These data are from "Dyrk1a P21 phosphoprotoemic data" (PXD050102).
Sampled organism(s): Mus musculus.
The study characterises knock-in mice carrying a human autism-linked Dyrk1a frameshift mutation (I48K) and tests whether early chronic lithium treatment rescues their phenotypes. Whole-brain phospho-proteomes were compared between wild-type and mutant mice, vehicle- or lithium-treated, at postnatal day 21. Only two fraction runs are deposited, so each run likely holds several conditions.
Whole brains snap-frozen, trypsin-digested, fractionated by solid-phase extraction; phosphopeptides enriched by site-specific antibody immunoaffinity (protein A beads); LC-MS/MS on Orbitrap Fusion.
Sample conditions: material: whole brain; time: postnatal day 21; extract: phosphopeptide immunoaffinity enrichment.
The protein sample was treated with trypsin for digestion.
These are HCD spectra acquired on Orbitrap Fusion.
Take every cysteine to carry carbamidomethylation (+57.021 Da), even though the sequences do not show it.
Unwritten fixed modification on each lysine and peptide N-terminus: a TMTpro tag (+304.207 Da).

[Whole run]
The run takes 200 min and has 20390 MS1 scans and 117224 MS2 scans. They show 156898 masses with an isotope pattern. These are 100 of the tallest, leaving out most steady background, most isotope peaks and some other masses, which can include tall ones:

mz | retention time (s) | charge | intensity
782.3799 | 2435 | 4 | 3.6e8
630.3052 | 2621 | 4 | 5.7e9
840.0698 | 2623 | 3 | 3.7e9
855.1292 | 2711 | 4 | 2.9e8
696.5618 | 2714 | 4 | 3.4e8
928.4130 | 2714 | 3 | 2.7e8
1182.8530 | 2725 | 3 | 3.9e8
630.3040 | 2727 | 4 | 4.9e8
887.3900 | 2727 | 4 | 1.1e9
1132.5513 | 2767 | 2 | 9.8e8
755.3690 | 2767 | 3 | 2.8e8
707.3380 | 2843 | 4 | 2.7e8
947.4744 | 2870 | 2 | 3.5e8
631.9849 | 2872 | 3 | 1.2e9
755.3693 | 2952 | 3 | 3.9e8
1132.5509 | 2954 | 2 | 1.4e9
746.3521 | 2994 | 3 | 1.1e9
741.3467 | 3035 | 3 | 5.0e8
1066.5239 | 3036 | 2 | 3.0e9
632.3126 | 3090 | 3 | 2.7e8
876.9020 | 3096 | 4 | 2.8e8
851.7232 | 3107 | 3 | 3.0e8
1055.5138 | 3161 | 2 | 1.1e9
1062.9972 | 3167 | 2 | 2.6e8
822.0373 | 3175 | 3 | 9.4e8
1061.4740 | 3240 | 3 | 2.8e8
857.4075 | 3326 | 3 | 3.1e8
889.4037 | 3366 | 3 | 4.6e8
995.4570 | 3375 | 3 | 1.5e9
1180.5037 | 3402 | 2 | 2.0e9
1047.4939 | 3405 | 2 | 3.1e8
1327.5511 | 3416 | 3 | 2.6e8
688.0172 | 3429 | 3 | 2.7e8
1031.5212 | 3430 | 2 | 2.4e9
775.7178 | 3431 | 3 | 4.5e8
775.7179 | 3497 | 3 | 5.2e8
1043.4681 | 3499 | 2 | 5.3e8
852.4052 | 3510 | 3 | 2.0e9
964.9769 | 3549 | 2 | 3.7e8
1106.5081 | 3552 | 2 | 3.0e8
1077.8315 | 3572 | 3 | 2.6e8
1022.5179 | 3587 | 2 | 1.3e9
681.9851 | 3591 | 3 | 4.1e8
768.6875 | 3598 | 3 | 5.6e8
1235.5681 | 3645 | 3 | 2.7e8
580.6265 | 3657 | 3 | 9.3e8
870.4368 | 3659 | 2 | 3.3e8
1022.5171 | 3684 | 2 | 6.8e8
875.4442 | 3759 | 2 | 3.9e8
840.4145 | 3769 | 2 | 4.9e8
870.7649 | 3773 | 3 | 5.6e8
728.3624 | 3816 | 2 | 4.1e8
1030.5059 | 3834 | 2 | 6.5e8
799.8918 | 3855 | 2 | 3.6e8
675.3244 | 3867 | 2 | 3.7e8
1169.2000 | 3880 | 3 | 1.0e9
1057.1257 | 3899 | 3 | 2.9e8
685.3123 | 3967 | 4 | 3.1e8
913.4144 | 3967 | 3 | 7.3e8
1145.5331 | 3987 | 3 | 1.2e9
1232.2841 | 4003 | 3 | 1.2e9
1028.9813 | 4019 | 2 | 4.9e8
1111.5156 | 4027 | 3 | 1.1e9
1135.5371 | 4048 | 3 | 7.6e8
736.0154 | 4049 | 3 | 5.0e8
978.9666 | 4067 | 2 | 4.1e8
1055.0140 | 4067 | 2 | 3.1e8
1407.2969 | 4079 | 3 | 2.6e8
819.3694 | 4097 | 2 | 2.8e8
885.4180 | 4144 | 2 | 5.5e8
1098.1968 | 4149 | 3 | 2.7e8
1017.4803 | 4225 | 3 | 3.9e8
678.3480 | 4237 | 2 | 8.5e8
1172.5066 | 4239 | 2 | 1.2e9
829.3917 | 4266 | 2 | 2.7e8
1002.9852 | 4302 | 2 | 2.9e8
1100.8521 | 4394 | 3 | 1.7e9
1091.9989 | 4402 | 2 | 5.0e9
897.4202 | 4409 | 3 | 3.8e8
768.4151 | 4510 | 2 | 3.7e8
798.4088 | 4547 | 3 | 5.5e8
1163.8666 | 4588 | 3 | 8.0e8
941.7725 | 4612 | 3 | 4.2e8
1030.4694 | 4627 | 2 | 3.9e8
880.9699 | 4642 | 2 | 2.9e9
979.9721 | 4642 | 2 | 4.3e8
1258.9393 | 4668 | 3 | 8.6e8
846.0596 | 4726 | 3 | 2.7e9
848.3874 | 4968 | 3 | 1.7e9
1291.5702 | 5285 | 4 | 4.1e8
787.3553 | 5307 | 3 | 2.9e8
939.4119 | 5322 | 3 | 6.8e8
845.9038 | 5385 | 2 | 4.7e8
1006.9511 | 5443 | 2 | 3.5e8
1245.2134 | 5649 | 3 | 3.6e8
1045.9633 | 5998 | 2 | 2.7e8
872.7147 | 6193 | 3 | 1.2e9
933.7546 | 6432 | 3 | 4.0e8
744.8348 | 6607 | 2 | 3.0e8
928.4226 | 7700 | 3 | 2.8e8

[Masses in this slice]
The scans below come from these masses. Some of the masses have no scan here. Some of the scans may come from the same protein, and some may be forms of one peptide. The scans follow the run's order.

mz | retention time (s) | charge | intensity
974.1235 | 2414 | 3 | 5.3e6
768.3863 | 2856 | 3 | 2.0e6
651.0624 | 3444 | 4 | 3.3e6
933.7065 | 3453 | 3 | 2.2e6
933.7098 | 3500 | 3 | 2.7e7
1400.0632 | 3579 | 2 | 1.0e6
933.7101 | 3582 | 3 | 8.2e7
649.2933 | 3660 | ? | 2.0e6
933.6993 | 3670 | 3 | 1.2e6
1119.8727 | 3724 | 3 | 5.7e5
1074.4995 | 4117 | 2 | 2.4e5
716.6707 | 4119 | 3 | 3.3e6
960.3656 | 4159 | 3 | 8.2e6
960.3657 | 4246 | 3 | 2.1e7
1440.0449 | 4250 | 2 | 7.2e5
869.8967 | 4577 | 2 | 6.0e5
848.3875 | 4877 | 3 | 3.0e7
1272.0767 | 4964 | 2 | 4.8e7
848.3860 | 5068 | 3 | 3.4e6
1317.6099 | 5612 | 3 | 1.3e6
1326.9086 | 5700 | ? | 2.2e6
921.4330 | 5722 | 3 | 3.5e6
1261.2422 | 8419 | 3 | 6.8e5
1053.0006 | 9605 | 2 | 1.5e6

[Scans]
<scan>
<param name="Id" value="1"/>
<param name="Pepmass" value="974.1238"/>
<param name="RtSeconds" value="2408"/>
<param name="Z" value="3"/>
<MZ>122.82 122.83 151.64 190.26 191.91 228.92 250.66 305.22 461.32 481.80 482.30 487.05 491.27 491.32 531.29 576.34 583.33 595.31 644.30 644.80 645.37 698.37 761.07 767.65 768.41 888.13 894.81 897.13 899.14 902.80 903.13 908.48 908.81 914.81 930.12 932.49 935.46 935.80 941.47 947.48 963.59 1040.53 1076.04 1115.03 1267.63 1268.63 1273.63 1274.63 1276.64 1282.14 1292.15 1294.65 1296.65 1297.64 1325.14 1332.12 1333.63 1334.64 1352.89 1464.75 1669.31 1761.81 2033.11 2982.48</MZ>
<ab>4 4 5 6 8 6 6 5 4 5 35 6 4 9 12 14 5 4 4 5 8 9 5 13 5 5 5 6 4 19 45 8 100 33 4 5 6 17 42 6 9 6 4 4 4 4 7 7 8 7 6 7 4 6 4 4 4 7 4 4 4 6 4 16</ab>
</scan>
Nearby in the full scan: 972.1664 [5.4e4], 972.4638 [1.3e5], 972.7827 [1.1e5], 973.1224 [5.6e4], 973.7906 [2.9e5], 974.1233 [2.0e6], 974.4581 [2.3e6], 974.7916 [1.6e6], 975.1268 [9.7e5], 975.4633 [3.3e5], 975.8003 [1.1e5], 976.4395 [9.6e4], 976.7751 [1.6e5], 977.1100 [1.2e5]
Labelled peaks:
531.29 → y5
963.59 → y6
482.30 → y6++
583.33 → y8++
698.37 → y10++
461.32 → b1
576.34 → b2
644.30 → b8++
768.41 → y12-H3PO4++
932.49 → y15-H3PO4++
1040.53 → y17-H3PO4++
645.37 → b3-H3PO4
595.31 → b8-H3PO4++
941.47 → parent-H3PO4+++
305.22 → intact tag
644.80 → b8++ M+1
Proposed peptide: RDS(ph)SESQLAS(ph)TESDKPTTGR - 80% or RDSS(ph)ESQLAS(ph)TESDKPTTGR - 5% or RDS(ph)SESQLAST(ph)ESDKPTTGR - 5%
The site of the modification is ambiguous.

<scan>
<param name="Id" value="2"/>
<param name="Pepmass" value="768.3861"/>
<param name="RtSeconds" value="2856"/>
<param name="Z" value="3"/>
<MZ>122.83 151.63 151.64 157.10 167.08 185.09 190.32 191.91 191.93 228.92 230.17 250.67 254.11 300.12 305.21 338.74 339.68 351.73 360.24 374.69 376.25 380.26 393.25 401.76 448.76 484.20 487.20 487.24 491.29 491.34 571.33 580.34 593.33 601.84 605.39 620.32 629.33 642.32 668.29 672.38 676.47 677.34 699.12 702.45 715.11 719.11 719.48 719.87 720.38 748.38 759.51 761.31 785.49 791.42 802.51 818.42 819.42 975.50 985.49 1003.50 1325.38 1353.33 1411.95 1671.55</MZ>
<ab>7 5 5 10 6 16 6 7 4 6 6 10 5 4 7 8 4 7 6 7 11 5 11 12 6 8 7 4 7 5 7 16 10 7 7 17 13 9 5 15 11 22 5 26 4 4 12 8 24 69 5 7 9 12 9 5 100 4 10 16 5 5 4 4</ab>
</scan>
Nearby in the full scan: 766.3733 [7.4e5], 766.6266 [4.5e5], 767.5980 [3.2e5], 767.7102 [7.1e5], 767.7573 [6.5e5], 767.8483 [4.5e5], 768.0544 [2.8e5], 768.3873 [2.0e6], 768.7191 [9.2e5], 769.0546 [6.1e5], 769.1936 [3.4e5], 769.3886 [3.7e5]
Labelled peaks:
620.32 → b3
748.38 → b4
819.42 → b5
720.38 → a4
791.42 → a5
305.21 → intact tag
Proposed peptide: EADQAHGQSLS(ph)SSAVK - 20% or EADQAHGQSLSS(ph)SAVK - 15% or EADQAHGQSLSSS(ph)AVK - 15% or EADQAHGQS(ph)LSSSAVK - 10% or something unlisted - 40%
The site of the modification is ambiguous.

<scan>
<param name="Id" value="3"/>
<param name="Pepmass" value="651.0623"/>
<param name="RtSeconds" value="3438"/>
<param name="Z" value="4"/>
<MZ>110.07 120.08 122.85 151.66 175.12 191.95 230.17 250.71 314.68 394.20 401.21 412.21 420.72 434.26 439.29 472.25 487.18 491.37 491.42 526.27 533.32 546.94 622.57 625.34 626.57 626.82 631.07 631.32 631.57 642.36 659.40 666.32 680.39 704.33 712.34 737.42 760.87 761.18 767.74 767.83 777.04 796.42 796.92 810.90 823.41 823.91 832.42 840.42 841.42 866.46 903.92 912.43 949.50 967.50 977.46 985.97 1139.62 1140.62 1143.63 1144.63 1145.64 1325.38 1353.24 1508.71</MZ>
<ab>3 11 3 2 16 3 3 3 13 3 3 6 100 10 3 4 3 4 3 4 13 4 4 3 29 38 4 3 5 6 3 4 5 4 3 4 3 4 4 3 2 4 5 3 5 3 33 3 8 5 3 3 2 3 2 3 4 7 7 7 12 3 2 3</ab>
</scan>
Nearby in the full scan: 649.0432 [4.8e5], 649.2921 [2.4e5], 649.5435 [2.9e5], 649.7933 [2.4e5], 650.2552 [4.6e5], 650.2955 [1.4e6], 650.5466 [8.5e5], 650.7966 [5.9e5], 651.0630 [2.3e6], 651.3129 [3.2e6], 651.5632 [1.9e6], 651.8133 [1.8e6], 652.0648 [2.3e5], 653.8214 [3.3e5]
Labelled peaks:
175.12 → y1
401.21 → y3
472.25 → y4
314.68 → y5++
420.72 → y7++
434.26 → b1
533.32 → b2
680.39 → b3
737.42 → b4
866.46 → b5
967.50 → b6
412.21 → y7-NH3++
712.34 → y12-H3PO4++
912.43 → y16-H3PO4++
985.97 → y17-H3PO4++
949.50 → b6-H2O
832.42 → b12-H3PO4++
626.57 → parent-H3PO4++++
666.32 → internal-PDRAPE
120.08 → imm F
626.82 → parent-H3PO4++++ M+1
Proposed peptide: EVFGETLNES(ph)RDPDRAPER - 98%

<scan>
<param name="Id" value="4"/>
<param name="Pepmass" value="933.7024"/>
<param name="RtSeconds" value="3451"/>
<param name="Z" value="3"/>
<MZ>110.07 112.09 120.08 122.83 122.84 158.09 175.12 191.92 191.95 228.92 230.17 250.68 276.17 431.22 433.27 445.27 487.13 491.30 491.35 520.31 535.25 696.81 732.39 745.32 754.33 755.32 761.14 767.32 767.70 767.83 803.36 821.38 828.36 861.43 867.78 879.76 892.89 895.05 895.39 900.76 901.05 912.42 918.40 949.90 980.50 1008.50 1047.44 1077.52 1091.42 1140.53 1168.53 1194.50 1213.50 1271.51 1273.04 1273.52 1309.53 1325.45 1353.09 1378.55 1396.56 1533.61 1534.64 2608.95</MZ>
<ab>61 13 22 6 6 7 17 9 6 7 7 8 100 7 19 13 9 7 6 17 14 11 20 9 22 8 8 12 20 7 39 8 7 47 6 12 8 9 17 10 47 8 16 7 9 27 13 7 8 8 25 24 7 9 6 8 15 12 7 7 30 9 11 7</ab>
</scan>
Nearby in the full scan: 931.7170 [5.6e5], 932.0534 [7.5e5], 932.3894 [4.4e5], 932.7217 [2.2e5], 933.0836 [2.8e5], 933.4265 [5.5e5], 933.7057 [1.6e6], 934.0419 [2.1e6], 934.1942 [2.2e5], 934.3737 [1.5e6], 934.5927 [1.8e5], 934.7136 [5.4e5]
Labelled peaks:
175.12 → y1
276.17 → y2
535.25 → y5
433.27 → b1
520.31 → b2
861.43 → b5
1008.50 → b6
1168.53 → b7
696.81 → b9++
754.33 → b10++
949.90 → b13++
158.09 → y1-NH3
803.36 → y8-H3PO4
918.40 → y9-H3PO4
1047.44 → y10-H3PO4
1194.50 → y11-H3PO4
1309.53 → y12-H3PO4
1396.56 → y13-H3PO4
1533.61 → y14-H3PO4
767.32 → y14-H3PO4++
1091.42 → y19-H3PO4++
745.32 → b10-H2O++
1213.50 → b19-H3PO4++
980.50 → a6
1140.53 → a7
901.05 → parent-H3PO4+++
110.07 → imm H
112.09 → imm R-NH3
120.08 → imm F
Proposed peptide: QSPDEFCHSDFEDAS(ph)QGSDTR - 90%

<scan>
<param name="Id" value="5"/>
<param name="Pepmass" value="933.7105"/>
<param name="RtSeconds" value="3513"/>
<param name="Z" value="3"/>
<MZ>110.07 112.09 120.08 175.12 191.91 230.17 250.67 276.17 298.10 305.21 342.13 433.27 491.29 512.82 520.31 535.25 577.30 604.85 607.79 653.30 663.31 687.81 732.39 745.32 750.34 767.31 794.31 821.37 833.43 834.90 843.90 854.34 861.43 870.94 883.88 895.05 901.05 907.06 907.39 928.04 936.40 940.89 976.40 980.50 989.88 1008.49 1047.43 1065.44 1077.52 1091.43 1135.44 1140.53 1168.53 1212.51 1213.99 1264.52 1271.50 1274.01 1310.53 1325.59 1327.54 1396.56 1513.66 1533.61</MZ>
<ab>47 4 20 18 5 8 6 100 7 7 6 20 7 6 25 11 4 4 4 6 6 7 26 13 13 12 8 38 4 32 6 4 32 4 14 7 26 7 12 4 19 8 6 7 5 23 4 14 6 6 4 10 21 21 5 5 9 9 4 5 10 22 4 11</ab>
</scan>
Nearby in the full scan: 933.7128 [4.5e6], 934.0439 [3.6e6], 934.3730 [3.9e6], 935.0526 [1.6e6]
The same precursor as scan 4. A modification may sit on another residue here, which would move the fragments between the two sites. Recurring here: that scan's b1, b2, b5, b6, b7, y1, y2 and y5.
Labelled peaks:
175.12 → y1
276.17 → y2
535.25 → y5
663.31 → y6
750.34 → y7
821.37 → y8
936.40 → y9
1065.44 → y10
1212.51 → y11
1327.54 → y12
433.27 → b1
520.31 → b2
732.39 → b4
861.43 → b5
1008.49 → b6
1168.53 → b7
653.30 → b8++
794.31 → b10++
989.88 → b13++
1047.43 → y10-H2O
1396.56 → y13-H3PO4
1533.61 → y14-H3PO4
767.31 → y14-H3PO4++
1091.43 → y19-H3PO4++
687.81 → b9-H3PO4++
745.32 → b10-H3PO4++
940.89 → b13-H3PO4++
976.40 → b14-H3PO4++
833.43 → a5
980.50 → a6
1140.53 → a7
901.05 → parent-H3PO4+++
928.04 → parent-NH3+++
298.10 → internal-CH
342.13 → internal-PDE
110.07 → imm H
112.09 → imm R-NH3
120.08 → imm F
305.21 → intact tag
Proposed peptide: QSPDEFCHS(ph)DFEDASQGSDTR - 99%

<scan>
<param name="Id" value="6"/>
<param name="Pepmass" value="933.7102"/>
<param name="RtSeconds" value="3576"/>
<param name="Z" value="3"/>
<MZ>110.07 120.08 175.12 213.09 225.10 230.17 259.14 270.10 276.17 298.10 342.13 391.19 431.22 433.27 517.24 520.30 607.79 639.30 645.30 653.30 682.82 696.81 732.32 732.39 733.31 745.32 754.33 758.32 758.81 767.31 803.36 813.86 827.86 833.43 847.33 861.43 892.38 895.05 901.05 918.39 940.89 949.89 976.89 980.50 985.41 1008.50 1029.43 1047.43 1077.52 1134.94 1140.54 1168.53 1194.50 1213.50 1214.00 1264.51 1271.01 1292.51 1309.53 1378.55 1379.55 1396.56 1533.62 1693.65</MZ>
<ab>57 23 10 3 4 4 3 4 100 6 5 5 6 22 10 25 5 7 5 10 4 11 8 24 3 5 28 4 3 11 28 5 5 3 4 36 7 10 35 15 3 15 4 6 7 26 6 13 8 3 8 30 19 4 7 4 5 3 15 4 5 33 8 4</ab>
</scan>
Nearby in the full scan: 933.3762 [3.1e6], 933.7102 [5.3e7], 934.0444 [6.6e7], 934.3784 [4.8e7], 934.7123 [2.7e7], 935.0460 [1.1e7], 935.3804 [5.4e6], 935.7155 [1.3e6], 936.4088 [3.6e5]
Same precursor as scan 5. A modification may sit on another residue here, which would move the fragments between the two sites. The peaks in common include scan 5's b2, b4, b5, b6, b7, b8++, y1 and y2.
Labelled peaks:
175.12 → y1
276.17 → y2
391.19 → y3
433.27 → b1
520.30 → b2
732.39 → b4
861.43 → b5
1008.50 → b6
1168.53 → b7
653.30 → b8++
696.81 → b9++
754.33 → b10++
827.86 → b11++
892.38 → b12++
949.89 → b13++
985.41 → b14++
259.14 → y2-NH3
517.24 → y5-H3PO4
645.30 → y6-H3PO4
732.32 → y7-H3PO4
803.36 → y8-H3PO4
918.39 → y9-H3PO4
1047.43 → y10-H3PO4
1194.50 → y11-H3PO4
1309.53 → y12-H3PO4
1396.56 → y13-H3PO4
1533.62 → y14-H3PO4
767.31 → y14-H3PO4++
1693.65 → y15-H3PO4
847.33 → y15-H3PO4++
1134.94 → y20-H3PO4++
745.32 → b10-H2O++
940.89 → b13-H2O++
976.89 → b14-NH3++
1213.50 → b19-H3PO4++
833.43 → a5
980.50 → a6
1140.54 → a7
901.05 → parent-H3PO4+++
213.09 → internal-PD
225.10 → internal-HS
270.10 → internal-CH-CO
298.10 → internal-CH
342.13 → internal-PDE
110.07 → imm H
120.08 → imm F
1214.00 → b19-H3PO4++ M+1
Proposed peptide: QSPDEFCHSDFEDASQGS(ph)DTR - 95%

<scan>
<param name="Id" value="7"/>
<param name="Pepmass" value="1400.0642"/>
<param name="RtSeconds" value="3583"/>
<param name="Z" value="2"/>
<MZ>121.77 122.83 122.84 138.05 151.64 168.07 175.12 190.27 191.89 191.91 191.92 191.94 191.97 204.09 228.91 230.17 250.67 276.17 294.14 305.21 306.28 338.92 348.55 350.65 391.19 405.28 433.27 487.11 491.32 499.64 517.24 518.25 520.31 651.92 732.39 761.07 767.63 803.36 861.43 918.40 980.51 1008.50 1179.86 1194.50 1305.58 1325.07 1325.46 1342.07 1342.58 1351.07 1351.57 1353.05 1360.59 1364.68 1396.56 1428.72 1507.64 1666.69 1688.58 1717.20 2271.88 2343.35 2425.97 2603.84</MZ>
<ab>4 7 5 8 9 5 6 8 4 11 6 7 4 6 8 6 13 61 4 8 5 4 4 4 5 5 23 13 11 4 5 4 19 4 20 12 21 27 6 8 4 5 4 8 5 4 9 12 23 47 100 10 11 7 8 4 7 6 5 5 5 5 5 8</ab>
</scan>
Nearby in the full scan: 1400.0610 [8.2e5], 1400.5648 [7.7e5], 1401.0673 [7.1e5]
Same neutral mass as scan 5, at another charge. A modification may sit on another residue here, which would move the fragments between the two sites. Shared peaks include scan 5's b1, b2, b4, b5, b6, y1 and y2.
Labelled peaks:
175.12 → y1
276.17 → y2
391.19 → y3
433.27 → b1
520.31 → b2
732.39 → b4
861.43 → b5
1008.50 → b6
1305.58 → b8
1507.64 → b10
517.24 → y5-H3PO4
803.36 → y8-H3PO4
918.40 → y9-H3PO4
1194.50 → y11-H3PO4
1396.56 → y13-H3PO4
2425.97 → b19-H3PO4
405.28 → a1
980.51 → a6
1351.07 → parent-H3PO4++
305.21 → intact tag
1351.57 → parent-H3PO4++ M+1
Proposed peptide: QSPDEFCHSDFEDASQGS(ph)DTR - 90% or QSPDEFCHSDFEDAS(ph)QGSDTR - 10%
The site of the modification is ambiguous.

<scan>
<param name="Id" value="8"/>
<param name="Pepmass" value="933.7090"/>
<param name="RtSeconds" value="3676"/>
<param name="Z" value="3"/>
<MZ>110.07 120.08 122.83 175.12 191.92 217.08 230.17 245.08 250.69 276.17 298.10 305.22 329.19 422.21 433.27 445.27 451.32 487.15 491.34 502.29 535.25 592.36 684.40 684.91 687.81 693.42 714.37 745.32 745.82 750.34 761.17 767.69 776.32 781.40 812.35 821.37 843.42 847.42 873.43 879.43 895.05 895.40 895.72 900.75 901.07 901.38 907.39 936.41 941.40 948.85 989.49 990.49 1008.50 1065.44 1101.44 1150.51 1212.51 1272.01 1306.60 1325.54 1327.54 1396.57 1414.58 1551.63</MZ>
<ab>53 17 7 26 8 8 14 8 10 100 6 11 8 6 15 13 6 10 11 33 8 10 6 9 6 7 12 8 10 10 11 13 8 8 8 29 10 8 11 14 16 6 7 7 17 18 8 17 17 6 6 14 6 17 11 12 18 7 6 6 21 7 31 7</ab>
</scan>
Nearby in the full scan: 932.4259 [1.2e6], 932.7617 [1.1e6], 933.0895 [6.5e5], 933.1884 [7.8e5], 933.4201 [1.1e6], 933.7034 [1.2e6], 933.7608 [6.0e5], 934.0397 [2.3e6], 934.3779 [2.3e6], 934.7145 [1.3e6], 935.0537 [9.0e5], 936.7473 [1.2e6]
Same precursor as scan 6, but 2 min later. A modification may sit on another residue here, which would move the fragments between the two sites. The peaks in common include that scan's b1, y1 and y2.
Labelled peaks:
175.12 → y1
276.17 → y2
535.25 → y5
750.34 → y7
821.37 → y8
936.41 → y9
1065.44 → y10
1212.51 → y11
1327.54 → y12
1414.58 → y13
1551.63 → y14
776.32 → y14++
433.27 → b1
812.35 → b4
941.40 → b5
1396.57 → y13-H2O
502.29 → b2-H3PO4
714.37 → b4-H3PO4
843.42 → b5-H3PO4
990.49 → b6-H3PO4
1150.51 → b7-H3PO4
687.81 → b9-H3PO4++
745.32 → b10-H3PO4++
217.08 → internal-DT
245.08 → internal-DE
298.10 → internal-CH
110.07 → imm H
120.08 → imm F
305.22 → intact tag
745.82 → b10-H3PO4++ M+1
Proposed peptide: QS(ph)PDEFCHSDFEDASQGSDTR - 99%

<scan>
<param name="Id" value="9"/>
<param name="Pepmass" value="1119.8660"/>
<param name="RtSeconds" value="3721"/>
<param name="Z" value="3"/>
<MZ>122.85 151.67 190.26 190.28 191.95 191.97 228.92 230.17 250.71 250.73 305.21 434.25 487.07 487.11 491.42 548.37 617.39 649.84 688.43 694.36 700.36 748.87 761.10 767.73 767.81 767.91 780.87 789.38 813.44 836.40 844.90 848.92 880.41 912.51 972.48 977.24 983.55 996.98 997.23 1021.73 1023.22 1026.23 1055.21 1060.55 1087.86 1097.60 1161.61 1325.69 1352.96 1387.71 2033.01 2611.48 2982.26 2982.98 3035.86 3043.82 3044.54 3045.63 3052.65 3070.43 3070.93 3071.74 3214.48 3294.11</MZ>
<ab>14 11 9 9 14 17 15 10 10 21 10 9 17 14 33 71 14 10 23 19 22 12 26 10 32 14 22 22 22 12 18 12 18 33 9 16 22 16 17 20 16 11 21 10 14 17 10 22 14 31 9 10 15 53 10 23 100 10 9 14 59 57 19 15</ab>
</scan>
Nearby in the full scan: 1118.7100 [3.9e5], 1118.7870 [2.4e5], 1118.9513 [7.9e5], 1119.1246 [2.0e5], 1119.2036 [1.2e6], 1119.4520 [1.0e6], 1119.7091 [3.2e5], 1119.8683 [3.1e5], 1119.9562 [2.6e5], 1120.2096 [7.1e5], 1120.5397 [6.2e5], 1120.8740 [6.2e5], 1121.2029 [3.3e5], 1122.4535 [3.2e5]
Labelled peaks:
548.37 → y2
434.25 → b1
700.36 → b3
813.44 → b4
912.51 → b5
983.55 → b6
1097.60 → b7
649.84 → b9++
780.87 → b11++
844.90 → b12++
880.41 → b13++
617.39 → y3-H3PO4
688.43 → y4-H3PO4
1060.55 → y7-H3PO4
1161.61 → y8-H3PO4
1387.71 → y10-H3PO4
694.36 → y10-H3PO4++
836.40 → b12-NH3++
305.21 → intact tag
Proposed peptide: EHEIVANSNM(ox)DQALPETNEEAS(ph)PK - 99%

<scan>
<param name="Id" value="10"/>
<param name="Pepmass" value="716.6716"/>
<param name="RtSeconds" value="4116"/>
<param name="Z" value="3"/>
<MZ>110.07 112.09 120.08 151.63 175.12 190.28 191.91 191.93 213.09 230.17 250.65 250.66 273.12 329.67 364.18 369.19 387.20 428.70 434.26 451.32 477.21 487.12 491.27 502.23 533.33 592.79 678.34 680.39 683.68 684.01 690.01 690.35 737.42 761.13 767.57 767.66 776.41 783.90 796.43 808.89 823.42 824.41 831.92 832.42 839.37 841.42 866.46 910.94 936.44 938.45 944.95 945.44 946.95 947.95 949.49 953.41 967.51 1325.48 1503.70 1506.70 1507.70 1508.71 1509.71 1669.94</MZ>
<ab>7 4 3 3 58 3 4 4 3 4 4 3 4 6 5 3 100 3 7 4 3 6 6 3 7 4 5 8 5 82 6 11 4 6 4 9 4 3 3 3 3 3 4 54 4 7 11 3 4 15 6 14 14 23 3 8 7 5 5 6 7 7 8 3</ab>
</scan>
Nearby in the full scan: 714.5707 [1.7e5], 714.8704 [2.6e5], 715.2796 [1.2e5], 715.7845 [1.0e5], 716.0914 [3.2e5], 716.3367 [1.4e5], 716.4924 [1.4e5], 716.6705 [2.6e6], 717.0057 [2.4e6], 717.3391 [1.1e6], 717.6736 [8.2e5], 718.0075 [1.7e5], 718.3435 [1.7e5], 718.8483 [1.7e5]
Relative to scan 3, this peptide measures about 453.23 Da lighter. The peaks in common include that scan's b1, b2, b3, b4, b5, b6 and y1.
Labelled peaks:
175.12 → y1
387.20 → y3
502.23 → y4
329.67 → y5++
434.26 → b1
533.33 → b2
680.39 → b3
737.42 → b4
866.46 → b5
967.51 → b6
273.12 → y2-NH3
369.19 → y3-H2O
364.18 → y6-H3PO4++
428.70 → y7-H3PO4++
592.79 → y10-H3PO4++
808.89 → y14-H3PO4++
949.49 → b6-H2O
832.42 → b12-H3PO4++
938.45 → b14-H3PO4++
684.01 → parent-H3PO4+++
213.09 → internal-DP
112.09 → imm R-NH3
120.08 → imm F
Proposed peptide: EVFGETLNES(ph)RDPDR - 99%

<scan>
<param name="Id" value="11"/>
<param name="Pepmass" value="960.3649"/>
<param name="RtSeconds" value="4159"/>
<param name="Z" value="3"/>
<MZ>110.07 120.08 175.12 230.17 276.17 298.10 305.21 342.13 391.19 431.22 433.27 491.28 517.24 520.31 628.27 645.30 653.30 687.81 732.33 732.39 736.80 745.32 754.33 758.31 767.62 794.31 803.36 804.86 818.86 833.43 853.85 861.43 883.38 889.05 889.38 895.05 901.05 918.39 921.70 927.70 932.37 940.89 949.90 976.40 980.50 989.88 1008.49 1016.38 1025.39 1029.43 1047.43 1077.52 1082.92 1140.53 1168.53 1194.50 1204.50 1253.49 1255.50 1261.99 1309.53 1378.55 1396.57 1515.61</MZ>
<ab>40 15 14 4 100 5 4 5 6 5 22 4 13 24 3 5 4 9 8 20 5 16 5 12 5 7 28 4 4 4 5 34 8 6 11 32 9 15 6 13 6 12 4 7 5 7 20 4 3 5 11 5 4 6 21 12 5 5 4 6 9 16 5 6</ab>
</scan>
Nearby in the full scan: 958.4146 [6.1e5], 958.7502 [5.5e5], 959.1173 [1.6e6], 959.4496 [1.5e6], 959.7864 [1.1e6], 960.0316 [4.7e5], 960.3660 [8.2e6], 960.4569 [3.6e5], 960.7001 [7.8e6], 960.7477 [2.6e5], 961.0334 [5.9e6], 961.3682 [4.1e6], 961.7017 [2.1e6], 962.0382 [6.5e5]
Against scan 7, the neutral mass is about 79.96 Da heavier. Shared peaks include scan 7's b1, b2, b4, b5, b6, y1, y2 and y3.
Labelled peaks:
175.12 → y1
276.17 → y2
391.19 → y3
1016.38 → y9
433.27 → b1
520.31 → b2
732.39 → b4
861.43 → b5
1008.49 → b6
1168.53 → b7
653.30 → b8++
736.80 → b9++
794.31 → b10++
932.37 → b12++
989.88 → b13++
1025.39 → b14++
517.24 → y5-H3PO4
645.30 → y6-H3PO4
732.33 → y7-H3PO4
803.36 → y8-H3PO4
918.39 → y9-H3PO4
1047.43 → y10-H3PO4
1194.50 → y11-H3PO4
1309.53 → y12-H3PO4
687.81 → b9-H3PO4++
745.32 → b10-H3PO4++
818.86 → b11-H3PO4++
883.38 → b12-H3PO4++
940.89 → b13-H3PO4++
976.40 → b14-H3PO4++
1253.49 → b19-H3PO4++
833.43 → a5
980.50 → a6
1140.53 → a7
927.70 → parent-H3PO4+++
298.10 → internal-CH
342.13 → internal-PDE
110.07 → imm H
120.08 → imm F
305.21 → intact tag
Proposed peptide: QSPDEFCHS(ph)DFEDASQGS(ph)DTR - 98%

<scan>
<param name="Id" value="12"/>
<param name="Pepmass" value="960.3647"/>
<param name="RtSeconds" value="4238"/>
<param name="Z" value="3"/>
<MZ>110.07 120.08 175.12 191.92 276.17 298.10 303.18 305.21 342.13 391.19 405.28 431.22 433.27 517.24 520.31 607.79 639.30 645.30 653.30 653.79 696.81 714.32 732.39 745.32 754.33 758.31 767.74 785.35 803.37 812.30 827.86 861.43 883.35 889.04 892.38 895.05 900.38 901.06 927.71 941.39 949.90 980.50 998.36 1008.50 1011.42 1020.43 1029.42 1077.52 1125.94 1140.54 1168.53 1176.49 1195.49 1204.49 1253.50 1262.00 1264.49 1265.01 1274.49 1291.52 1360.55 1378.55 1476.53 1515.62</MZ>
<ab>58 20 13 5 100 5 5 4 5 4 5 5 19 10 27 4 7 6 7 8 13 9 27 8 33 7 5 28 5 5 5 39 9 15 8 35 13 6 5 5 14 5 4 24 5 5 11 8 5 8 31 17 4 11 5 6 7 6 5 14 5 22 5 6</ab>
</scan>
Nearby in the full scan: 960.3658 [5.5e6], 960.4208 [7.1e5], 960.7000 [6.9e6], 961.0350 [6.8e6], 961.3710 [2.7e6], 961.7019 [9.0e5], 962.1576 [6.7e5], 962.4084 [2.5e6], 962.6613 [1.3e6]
Same precursor as scan 11. A modification may sit on another residue here, which would move the fragments between the two sites. The peaks in common include that scan's b4, b5, b6, b7, b8++, y1, y2 and y3.
Labelled peaks:
175.12 → y1
276.17 → y2
391.19 → y3
433.27 → b1
520.31 → b2
732.39 → b4
861.43 → b5
1008.50 → b6
1168.53 → b7
653.30 → b8++
696.81 → b9++
754.33 → b10++
827.86 → b11++
892.38 → b12++
949.90 → b13++
517.24 → y5-H3PO4
645.30 → y6-H3PO4
812.30 → y7-H3PO4
998.36 → y9-H3PO4
1476.53 → y13-H3PO4
745.32 → b10-H2O++
405.28 → a1
980.50 → a6
1140.54 → a7
927.71 → parent-H3PO4+++
298.10 → internal-CH
342.13 → internal-PDE
110.07 → imm H
120.08 → imm F
305.21 → intact tag
653.79 → b8++ M+1
Proposed peptide: QSPDEFCHSDFEDAS(ph)QGS(ph)DTR - 99%

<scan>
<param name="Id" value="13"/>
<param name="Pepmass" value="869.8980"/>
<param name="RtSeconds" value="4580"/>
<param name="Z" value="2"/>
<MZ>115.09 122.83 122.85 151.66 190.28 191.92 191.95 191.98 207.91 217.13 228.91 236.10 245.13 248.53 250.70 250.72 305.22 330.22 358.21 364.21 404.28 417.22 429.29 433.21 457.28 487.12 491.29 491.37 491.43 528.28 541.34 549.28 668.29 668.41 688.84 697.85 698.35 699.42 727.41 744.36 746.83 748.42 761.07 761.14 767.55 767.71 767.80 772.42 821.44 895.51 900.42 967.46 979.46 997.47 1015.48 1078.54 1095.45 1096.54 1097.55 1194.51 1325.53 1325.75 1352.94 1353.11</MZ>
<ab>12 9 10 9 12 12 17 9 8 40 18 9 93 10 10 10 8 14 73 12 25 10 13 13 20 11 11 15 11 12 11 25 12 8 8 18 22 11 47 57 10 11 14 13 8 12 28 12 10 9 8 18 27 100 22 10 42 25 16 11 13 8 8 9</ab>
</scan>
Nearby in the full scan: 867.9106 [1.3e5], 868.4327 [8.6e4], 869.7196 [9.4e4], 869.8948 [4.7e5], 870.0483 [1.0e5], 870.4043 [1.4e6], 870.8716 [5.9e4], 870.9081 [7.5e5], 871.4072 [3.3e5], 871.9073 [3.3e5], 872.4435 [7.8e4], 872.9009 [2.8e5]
Labelled peaks:
404.28 → b1
541.34 → b2
727.41 → b4
895.51 → b6
1097.55 → b8
549.28 → b8++
746.83 → b11++
697.85 → b11-H3PO4++
699.42 → a4
305.22 → intact tag
698.35 → b11-H3PO4++ M+1
Proposed peptide: VHGEPASDLS(ph)DID - 90%

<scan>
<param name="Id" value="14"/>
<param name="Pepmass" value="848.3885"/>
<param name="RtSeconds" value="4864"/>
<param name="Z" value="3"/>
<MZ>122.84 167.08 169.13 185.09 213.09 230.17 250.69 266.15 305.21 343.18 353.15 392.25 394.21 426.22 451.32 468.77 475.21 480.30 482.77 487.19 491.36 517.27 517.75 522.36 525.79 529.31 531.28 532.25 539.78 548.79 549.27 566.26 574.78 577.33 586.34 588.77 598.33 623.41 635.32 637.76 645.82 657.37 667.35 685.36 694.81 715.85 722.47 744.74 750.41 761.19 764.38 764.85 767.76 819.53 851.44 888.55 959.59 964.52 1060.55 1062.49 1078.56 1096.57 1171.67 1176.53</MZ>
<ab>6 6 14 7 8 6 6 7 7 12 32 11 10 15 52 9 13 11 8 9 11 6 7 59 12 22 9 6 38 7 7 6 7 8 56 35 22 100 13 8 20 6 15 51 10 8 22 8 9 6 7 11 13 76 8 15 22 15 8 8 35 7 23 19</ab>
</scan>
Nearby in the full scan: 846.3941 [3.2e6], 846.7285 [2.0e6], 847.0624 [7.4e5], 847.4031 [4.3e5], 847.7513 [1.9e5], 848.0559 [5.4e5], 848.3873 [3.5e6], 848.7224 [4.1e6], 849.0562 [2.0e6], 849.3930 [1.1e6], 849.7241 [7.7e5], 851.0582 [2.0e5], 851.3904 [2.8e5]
Labelled peaks:
451.32 → y1
522.36 → y2
623.41 → y3
722.47 → y4
819.53 → y5
635.32 → y9++
392.25 → b1
529.31 → b2
637.76 → b8++
888.55 → y6-H3PO4
959.59 → y7-H3PO4
480.30 → y7-H3PO4++
1171.67 → y9-H3PO4
586.34 → y9-H3PO4++
598.33 → b3-H2O
685.36 → b4-H3PO4
343.18 → b4-H3PO4++
475.21 → b6-H3PO4++
1062.49 → b7-H3PO4
1176.53 → b8-H3PO4
588.77 → b8-H3PO4++
694.81 → b10-H3PO4++
185.09 → internal-PD-CO
213.09 → internal-PD
305.21 → intact tag
Proposed peptide: SHSS(ph)PS(ph)LNPDAS(ph)PVTAK - 50% or SHS(ph)SPS(ph)LNPDAS(ph)PVTAK - 45%
The site of the modification is ambiguous.

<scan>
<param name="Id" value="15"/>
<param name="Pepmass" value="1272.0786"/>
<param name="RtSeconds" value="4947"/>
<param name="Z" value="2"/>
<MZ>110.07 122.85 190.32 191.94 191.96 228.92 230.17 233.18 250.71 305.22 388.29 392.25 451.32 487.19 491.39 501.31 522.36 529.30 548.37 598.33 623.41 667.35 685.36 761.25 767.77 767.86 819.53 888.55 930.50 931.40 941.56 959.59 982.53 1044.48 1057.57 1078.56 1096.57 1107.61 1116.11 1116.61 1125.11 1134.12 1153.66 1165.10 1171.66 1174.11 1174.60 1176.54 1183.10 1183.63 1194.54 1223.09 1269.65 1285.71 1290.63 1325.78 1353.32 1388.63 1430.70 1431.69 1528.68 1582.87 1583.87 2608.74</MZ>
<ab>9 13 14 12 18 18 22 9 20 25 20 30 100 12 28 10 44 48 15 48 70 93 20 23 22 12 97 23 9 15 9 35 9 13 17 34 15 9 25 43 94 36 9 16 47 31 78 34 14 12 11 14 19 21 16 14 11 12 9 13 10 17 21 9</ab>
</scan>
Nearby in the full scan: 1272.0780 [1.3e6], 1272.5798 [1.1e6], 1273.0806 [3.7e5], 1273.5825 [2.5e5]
Labelled peaks:
451.32 → y1
522.36 → y2
623.41 → y3
819.53 → y5
1057.57 → y7
392.25 → b1
529.30 → b2
888.55 → y6-H3PO4
959.59 → y7-H3PO4
1171.66 → y9-H3PO4
1285.71 → y10-H3PO4
598.33 → b3-H2O
685.36 → b4-H3PO4
1176.54 → b8-H3PO4
1388.63 → b10-H3PO4
501.31 → a2
1223.09 → parent-H3PO4++
110.07 → imm H
305.22 → intact tag
Proposed peptide: SHSS(ph)PS(ph)LNPDAS(ph)PVTAK - 35% or SHS(ph)S(ph)PSLNPDAS(ph)PVTAK - 30% or SHS(ph)SPS(ph)LNPDAS(ph)PVTAK - 30%
The site of the modification is ambiguous.

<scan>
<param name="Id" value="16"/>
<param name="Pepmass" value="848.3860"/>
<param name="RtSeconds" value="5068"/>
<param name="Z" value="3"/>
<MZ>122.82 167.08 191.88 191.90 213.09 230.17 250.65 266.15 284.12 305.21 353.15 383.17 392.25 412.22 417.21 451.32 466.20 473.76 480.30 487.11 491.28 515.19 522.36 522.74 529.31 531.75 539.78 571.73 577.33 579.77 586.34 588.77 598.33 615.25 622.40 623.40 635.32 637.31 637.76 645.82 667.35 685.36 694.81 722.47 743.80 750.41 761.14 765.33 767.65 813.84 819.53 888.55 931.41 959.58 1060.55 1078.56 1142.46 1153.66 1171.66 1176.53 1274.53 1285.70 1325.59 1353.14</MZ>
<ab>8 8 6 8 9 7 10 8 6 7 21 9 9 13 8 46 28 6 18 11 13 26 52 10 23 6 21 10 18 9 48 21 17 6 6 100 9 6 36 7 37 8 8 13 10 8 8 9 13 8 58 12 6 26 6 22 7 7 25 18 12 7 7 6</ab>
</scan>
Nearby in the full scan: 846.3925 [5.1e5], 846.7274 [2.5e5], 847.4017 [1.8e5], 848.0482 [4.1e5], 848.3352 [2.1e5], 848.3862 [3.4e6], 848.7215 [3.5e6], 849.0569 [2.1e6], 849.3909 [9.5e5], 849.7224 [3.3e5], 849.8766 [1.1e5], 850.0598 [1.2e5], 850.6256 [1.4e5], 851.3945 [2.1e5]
Labelled peaks:
451.32 → y1
522.36 → y2
623.40 → y3
722.47 → y4
819.53 → y5
635.32 → y9++
392.25 → b1
529.31 → b2
1274.53 → b8
637.76 → b8++
743.80 → b10++
888.55 → y6-H3PO4
959.58 → y7-H3PO4
480.30 → y7-H3PO4++
1171.66 → y9-H3PO4
586.34 → y9-H3PO4++
1285.70 → y10-H3PO4
598.33 → b3-H3PO4
383.17 → b4-H3PO4++
515.19 → b6-H2O++
1142.46 → b7-H2O
531.75 → b7-H3PO4++
571.73 → b7-H2O++
1176.53 → b8-H3PO4
588.77 → b8-H3PO4++
694.81 → b10-H3PO4++
813.84 → b12-H3PO4++
213.09 → internal-PD
284.12 → internal-PDA
412.22 → internal-PSLN
305.21 → intact tag
Proposed peptide: SHS(ph)S(ph)PSLNPDAS(ph)PVTAK - 85% or SHSS(ph)PS(ph)LNPDAS(ph)PVTAK - 5% or SHS(ph)SPS(ph)LNPDAS(ph)PVTAK - 5%
The site of the modification is ambiguous.

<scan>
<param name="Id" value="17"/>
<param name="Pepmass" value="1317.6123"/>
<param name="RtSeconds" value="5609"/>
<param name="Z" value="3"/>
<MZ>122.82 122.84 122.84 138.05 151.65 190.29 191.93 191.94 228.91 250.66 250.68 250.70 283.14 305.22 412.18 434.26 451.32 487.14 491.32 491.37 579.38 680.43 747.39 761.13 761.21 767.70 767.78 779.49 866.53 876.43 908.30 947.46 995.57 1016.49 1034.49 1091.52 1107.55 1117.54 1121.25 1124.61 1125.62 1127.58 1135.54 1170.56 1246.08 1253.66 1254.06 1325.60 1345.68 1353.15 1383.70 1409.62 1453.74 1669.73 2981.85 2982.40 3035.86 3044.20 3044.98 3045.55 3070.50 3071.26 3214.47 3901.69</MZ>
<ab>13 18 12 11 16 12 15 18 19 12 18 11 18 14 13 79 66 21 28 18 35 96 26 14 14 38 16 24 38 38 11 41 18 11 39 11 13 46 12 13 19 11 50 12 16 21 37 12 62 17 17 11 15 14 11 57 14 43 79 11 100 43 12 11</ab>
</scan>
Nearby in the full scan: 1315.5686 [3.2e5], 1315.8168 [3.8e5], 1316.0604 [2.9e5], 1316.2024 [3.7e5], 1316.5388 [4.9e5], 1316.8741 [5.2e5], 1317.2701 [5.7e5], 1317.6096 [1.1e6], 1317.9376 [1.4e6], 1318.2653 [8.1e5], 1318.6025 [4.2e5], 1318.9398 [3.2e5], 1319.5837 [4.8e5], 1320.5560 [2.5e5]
Labelled peaks:
451.32 → y1
579.38 → y2
680.43 → y3
779.49 → y4
866.53 → y5
995.57 → y6
1124.61 → y7
1253.66 → y8
1453.74 → y10
434.26 → b1
747.39 → b4
876.43 → b5
947.46 → b6
1034.49 → b7
1135.54 → b8
1345.68 → b10
1254.06 → y20-H3PO4++
1016.49 → b7-H2O
1117.54 → b8-H2O
1107.55 → a8
283.14 → internal-PGQ
412.18 → internal-PGQE
305.22 → intact tag
1125.62 → y7 M+1
Proposed peptide: EPSEEASTPLPGQES(ph)AEEEDAEEEESVTQK isolated at M+1 - 98%

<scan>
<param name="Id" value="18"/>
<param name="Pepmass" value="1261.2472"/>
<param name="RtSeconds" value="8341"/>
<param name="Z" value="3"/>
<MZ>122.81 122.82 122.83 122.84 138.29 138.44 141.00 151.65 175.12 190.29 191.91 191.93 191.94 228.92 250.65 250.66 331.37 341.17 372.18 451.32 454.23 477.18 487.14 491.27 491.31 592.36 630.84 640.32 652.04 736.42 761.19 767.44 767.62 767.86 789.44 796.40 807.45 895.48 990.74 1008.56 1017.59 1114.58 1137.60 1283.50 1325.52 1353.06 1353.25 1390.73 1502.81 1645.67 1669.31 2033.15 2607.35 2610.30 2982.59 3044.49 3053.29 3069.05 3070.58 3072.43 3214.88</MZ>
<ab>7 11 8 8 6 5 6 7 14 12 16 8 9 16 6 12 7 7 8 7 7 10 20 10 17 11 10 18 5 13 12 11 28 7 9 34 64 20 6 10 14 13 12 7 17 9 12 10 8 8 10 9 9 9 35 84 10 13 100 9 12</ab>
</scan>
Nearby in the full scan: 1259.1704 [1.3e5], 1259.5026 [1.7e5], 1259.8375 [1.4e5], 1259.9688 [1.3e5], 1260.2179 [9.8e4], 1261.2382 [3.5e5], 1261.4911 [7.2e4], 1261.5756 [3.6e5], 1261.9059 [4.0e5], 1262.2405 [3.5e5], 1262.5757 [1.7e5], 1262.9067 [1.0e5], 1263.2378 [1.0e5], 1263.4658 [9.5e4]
Labelled peaks:
175.12 → y1
640.32 → y5
796.40 → y7
895.48 → y8
1008.56 → y9
1137.60 → y10
592.36 → b3
736.42 → b5
807.45 → b6
1017.59 → b8
1502.81 → b12
789.44 → b6-H2O
372.18 → internal-EEI
454.23 → internal-PLNE
Proposed peptide: TSVGSAPLNEEINIAS(ph)S(ph)DS(ph)EVEIVGVQEHAR - 80% or something unlisted - 20%

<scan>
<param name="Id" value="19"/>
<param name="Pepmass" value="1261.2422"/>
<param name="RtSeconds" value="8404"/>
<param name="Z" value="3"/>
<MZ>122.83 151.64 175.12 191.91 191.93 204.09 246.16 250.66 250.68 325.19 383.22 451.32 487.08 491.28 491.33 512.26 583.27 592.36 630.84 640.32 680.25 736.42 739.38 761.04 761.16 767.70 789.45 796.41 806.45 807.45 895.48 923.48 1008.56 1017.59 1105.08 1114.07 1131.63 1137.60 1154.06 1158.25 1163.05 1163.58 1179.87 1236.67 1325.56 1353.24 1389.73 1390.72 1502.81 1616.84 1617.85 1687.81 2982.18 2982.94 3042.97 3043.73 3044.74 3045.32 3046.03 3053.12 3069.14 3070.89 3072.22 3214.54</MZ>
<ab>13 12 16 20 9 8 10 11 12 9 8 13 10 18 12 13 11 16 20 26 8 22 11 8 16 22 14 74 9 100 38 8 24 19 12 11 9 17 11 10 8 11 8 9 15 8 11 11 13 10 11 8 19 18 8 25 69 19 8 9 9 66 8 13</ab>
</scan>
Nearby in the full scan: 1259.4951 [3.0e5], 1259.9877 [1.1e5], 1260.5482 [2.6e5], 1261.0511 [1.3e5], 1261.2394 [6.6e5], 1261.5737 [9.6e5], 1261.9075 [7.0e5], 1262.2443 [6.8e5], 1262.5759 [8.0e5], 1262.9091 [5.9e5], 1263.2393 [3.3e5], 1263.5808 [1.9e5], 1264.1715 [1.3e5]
Labelled peaks:
175.12 → y1
246.16 → y2
383.22 → y3
512.26 → y4
640.32 → y5
739.38 → y6
796.41 → y7
895.48 → y8
1008.56 → y9
1137.60 → y10
1236.67 → y11
592.36 → b3
736.42 → b5
807.45 → b6
1017.59 → b8
1131.63 → b9
1389.73 → b11
1502.81 → b12
1616.84 → b13
789.45 → b6-H2O
325.19 → internal-PLN
583.27 → internal-PLNEE
1617.85 → b13 M+1
Proposed peptide: TSVGSAPLNEEINIAS(ph)S(ph)DS(ph)EVEIVGVQEHAR - 90%

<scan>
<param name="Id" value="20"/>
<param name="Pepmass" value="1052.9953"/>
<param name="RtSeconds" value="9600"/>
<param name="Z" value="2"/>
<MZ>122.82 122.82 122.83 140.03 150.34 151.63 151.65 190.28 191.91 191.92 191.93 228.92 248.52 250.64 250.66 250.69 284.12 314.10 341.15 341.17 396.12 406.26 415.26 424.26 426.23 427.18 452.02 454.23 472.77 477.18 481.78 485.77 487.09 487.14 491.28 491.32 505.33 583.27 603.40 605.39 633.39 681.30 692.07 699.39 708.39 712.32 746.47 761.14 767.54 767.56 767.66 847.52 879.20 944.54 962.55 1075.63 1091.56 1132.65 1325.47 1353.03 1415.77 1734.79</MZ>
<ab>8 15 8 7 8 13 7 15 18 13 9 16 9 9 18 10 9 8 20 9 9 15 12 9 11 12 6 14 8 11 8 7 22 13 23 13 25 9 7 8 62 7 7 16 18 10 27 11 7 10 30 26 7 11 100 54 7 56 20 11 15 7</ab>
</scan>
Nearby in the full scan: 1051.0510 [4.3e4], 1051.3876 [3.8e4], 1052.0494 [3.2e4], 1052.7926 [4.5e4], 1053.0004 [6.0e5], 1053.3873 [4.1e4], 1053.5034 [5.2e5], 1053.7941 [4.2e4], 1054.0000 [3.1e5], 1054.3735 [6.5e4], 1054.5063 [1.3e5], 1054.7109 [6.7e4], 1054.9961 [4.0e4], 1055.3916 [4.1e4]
Labelled peaks:
406.26 → b1
505.33 → b2
633.39 → b3
746.47 → b4
847.52 → b5
962.55 → b6
1075.63 → b7
1132.65 → b8
944.54 → b6-H2O
1415.77 → b11-H3PO4
605.39 → a3
396.12 → internal-S(ph)DL
Proposed peptide: TVQLTDLGVS(ph)DLEEDS - 98%

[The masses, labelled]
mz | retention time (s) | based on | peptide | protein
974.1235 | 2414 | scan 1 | RDS(ph)SESQLAS(ph)TESDKPTTGR (site uncertain) | Ark2n
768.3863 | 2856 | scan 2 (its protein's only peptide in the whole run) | EADQAHGQSLS(ph)SSAVK (only a guess) | Tmem201, if the peptide is right (rests on one peptide)
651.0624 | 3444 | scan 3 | EVFGETLNES(ph)RDPDRAPER | Kctd16
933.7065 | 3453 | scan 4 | QSPDEFCHSDFEDAS(ph)QGSDTR | Kctd16
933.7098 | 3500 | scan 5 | QSPDEFCHS(ph)DFEDASQGSDTR | Kctd16
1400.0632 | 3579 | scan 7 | QSPDEFCHSDFEDASQGS(ph)DTR (site uncertain) | Kctd16
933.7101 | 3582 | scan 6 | QSPDEFCHSDFEDASQGS(ph)DTR | Kctd16
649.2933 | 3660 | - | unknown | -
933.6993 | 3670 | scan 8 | QS(ph)PDEFCHSDFEDASQGSDTR | Kctd16
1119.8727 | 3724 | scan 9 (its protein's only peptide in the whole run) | EHEIVANSNM(ox)DQALPETNEEAS(ph)PK | Znf142 (rests on one peptide)
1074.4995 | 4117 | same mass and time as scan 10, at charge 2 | EVFGETLNES(ph)RDPDR | Kctd16
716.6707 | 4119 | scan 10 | EVFGETLNES(ph)RDPDR | Kctd16
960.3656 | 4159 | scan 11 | QSPDEFCHS(ph)DFEDASQGS(ph)DTR | Kctd16
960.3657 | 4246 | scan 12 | QSPDEFCHSDFEDAS(ph)QGS(ph)DTR | Kctd16
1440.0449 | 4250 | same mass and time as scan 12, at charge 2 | QSPDEFCHSDFEDAS(ph)QGS(ph)DTR | Kctd16
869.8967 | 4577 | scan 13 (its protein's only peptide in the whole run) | VHGEPASDLS(ph)DID | Brd1 (or a close relative) (rests on one peptide)
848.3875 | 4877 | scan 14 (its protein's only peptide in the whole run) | SHSS(ph)PS(ph)LNPDAS(ph)PVTAK (site uncertain) | Psd3 (rests on one peptide)
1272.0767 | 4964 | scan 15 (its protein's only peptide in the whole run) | SHSS(ph)PS(ph)LNPDAS(ph)PVTAK (site uncertain) | Psd3 (rests on one peptide)
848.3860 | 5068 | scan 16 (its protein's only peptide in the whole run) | SHS(ph)S(ph)PSLNPDAS(ph)PVTAK (site uncertain) | Psd3 (rests on one peptide)
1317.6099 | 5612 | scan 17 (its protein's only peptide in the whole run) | EPSEEASTPLPGQES(ph)AEEEDAEEEESVTQK isolated at M+1 | Znf142 (rests on one peptide)
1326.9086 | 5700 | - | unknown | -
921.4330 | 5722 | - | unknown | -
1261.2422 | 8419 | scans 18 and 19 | TSVGSAPLNEEINIAS(ph)S(ph)DS(ph)EVEIVGVQEHAR | Ark2n
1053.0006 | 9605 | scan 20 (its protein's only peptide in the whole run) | TVQLTDLGVS(ph)DLEEDS | Ddx55 (rests on one peptide)

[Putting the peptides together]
- Scans 1 and 19: 2 peptides of Arkadia (RNF111) N-terminal like PKA signaling regulator 2N (Ark2n, Q0VAW6). These scans cover residues 64-83 and 307-337 of its 399 residues. Scan 18 may belong here too.
- Scans 3, 4, 5, 6, 7, 8, 10, 11 and 12: 3 peptides of BTB/POZ domain-containing protein KCTD16 (Kctd16, Q5DTY9). These scans cover residues 129-149 and 203-221 of its 427 residues.
- Scans 9 and 17: 2 peptides of Zinc finger protein 142 (Znf142, G5E869). These scans cover residues 304-333 and 843-866 of its 1843 residues.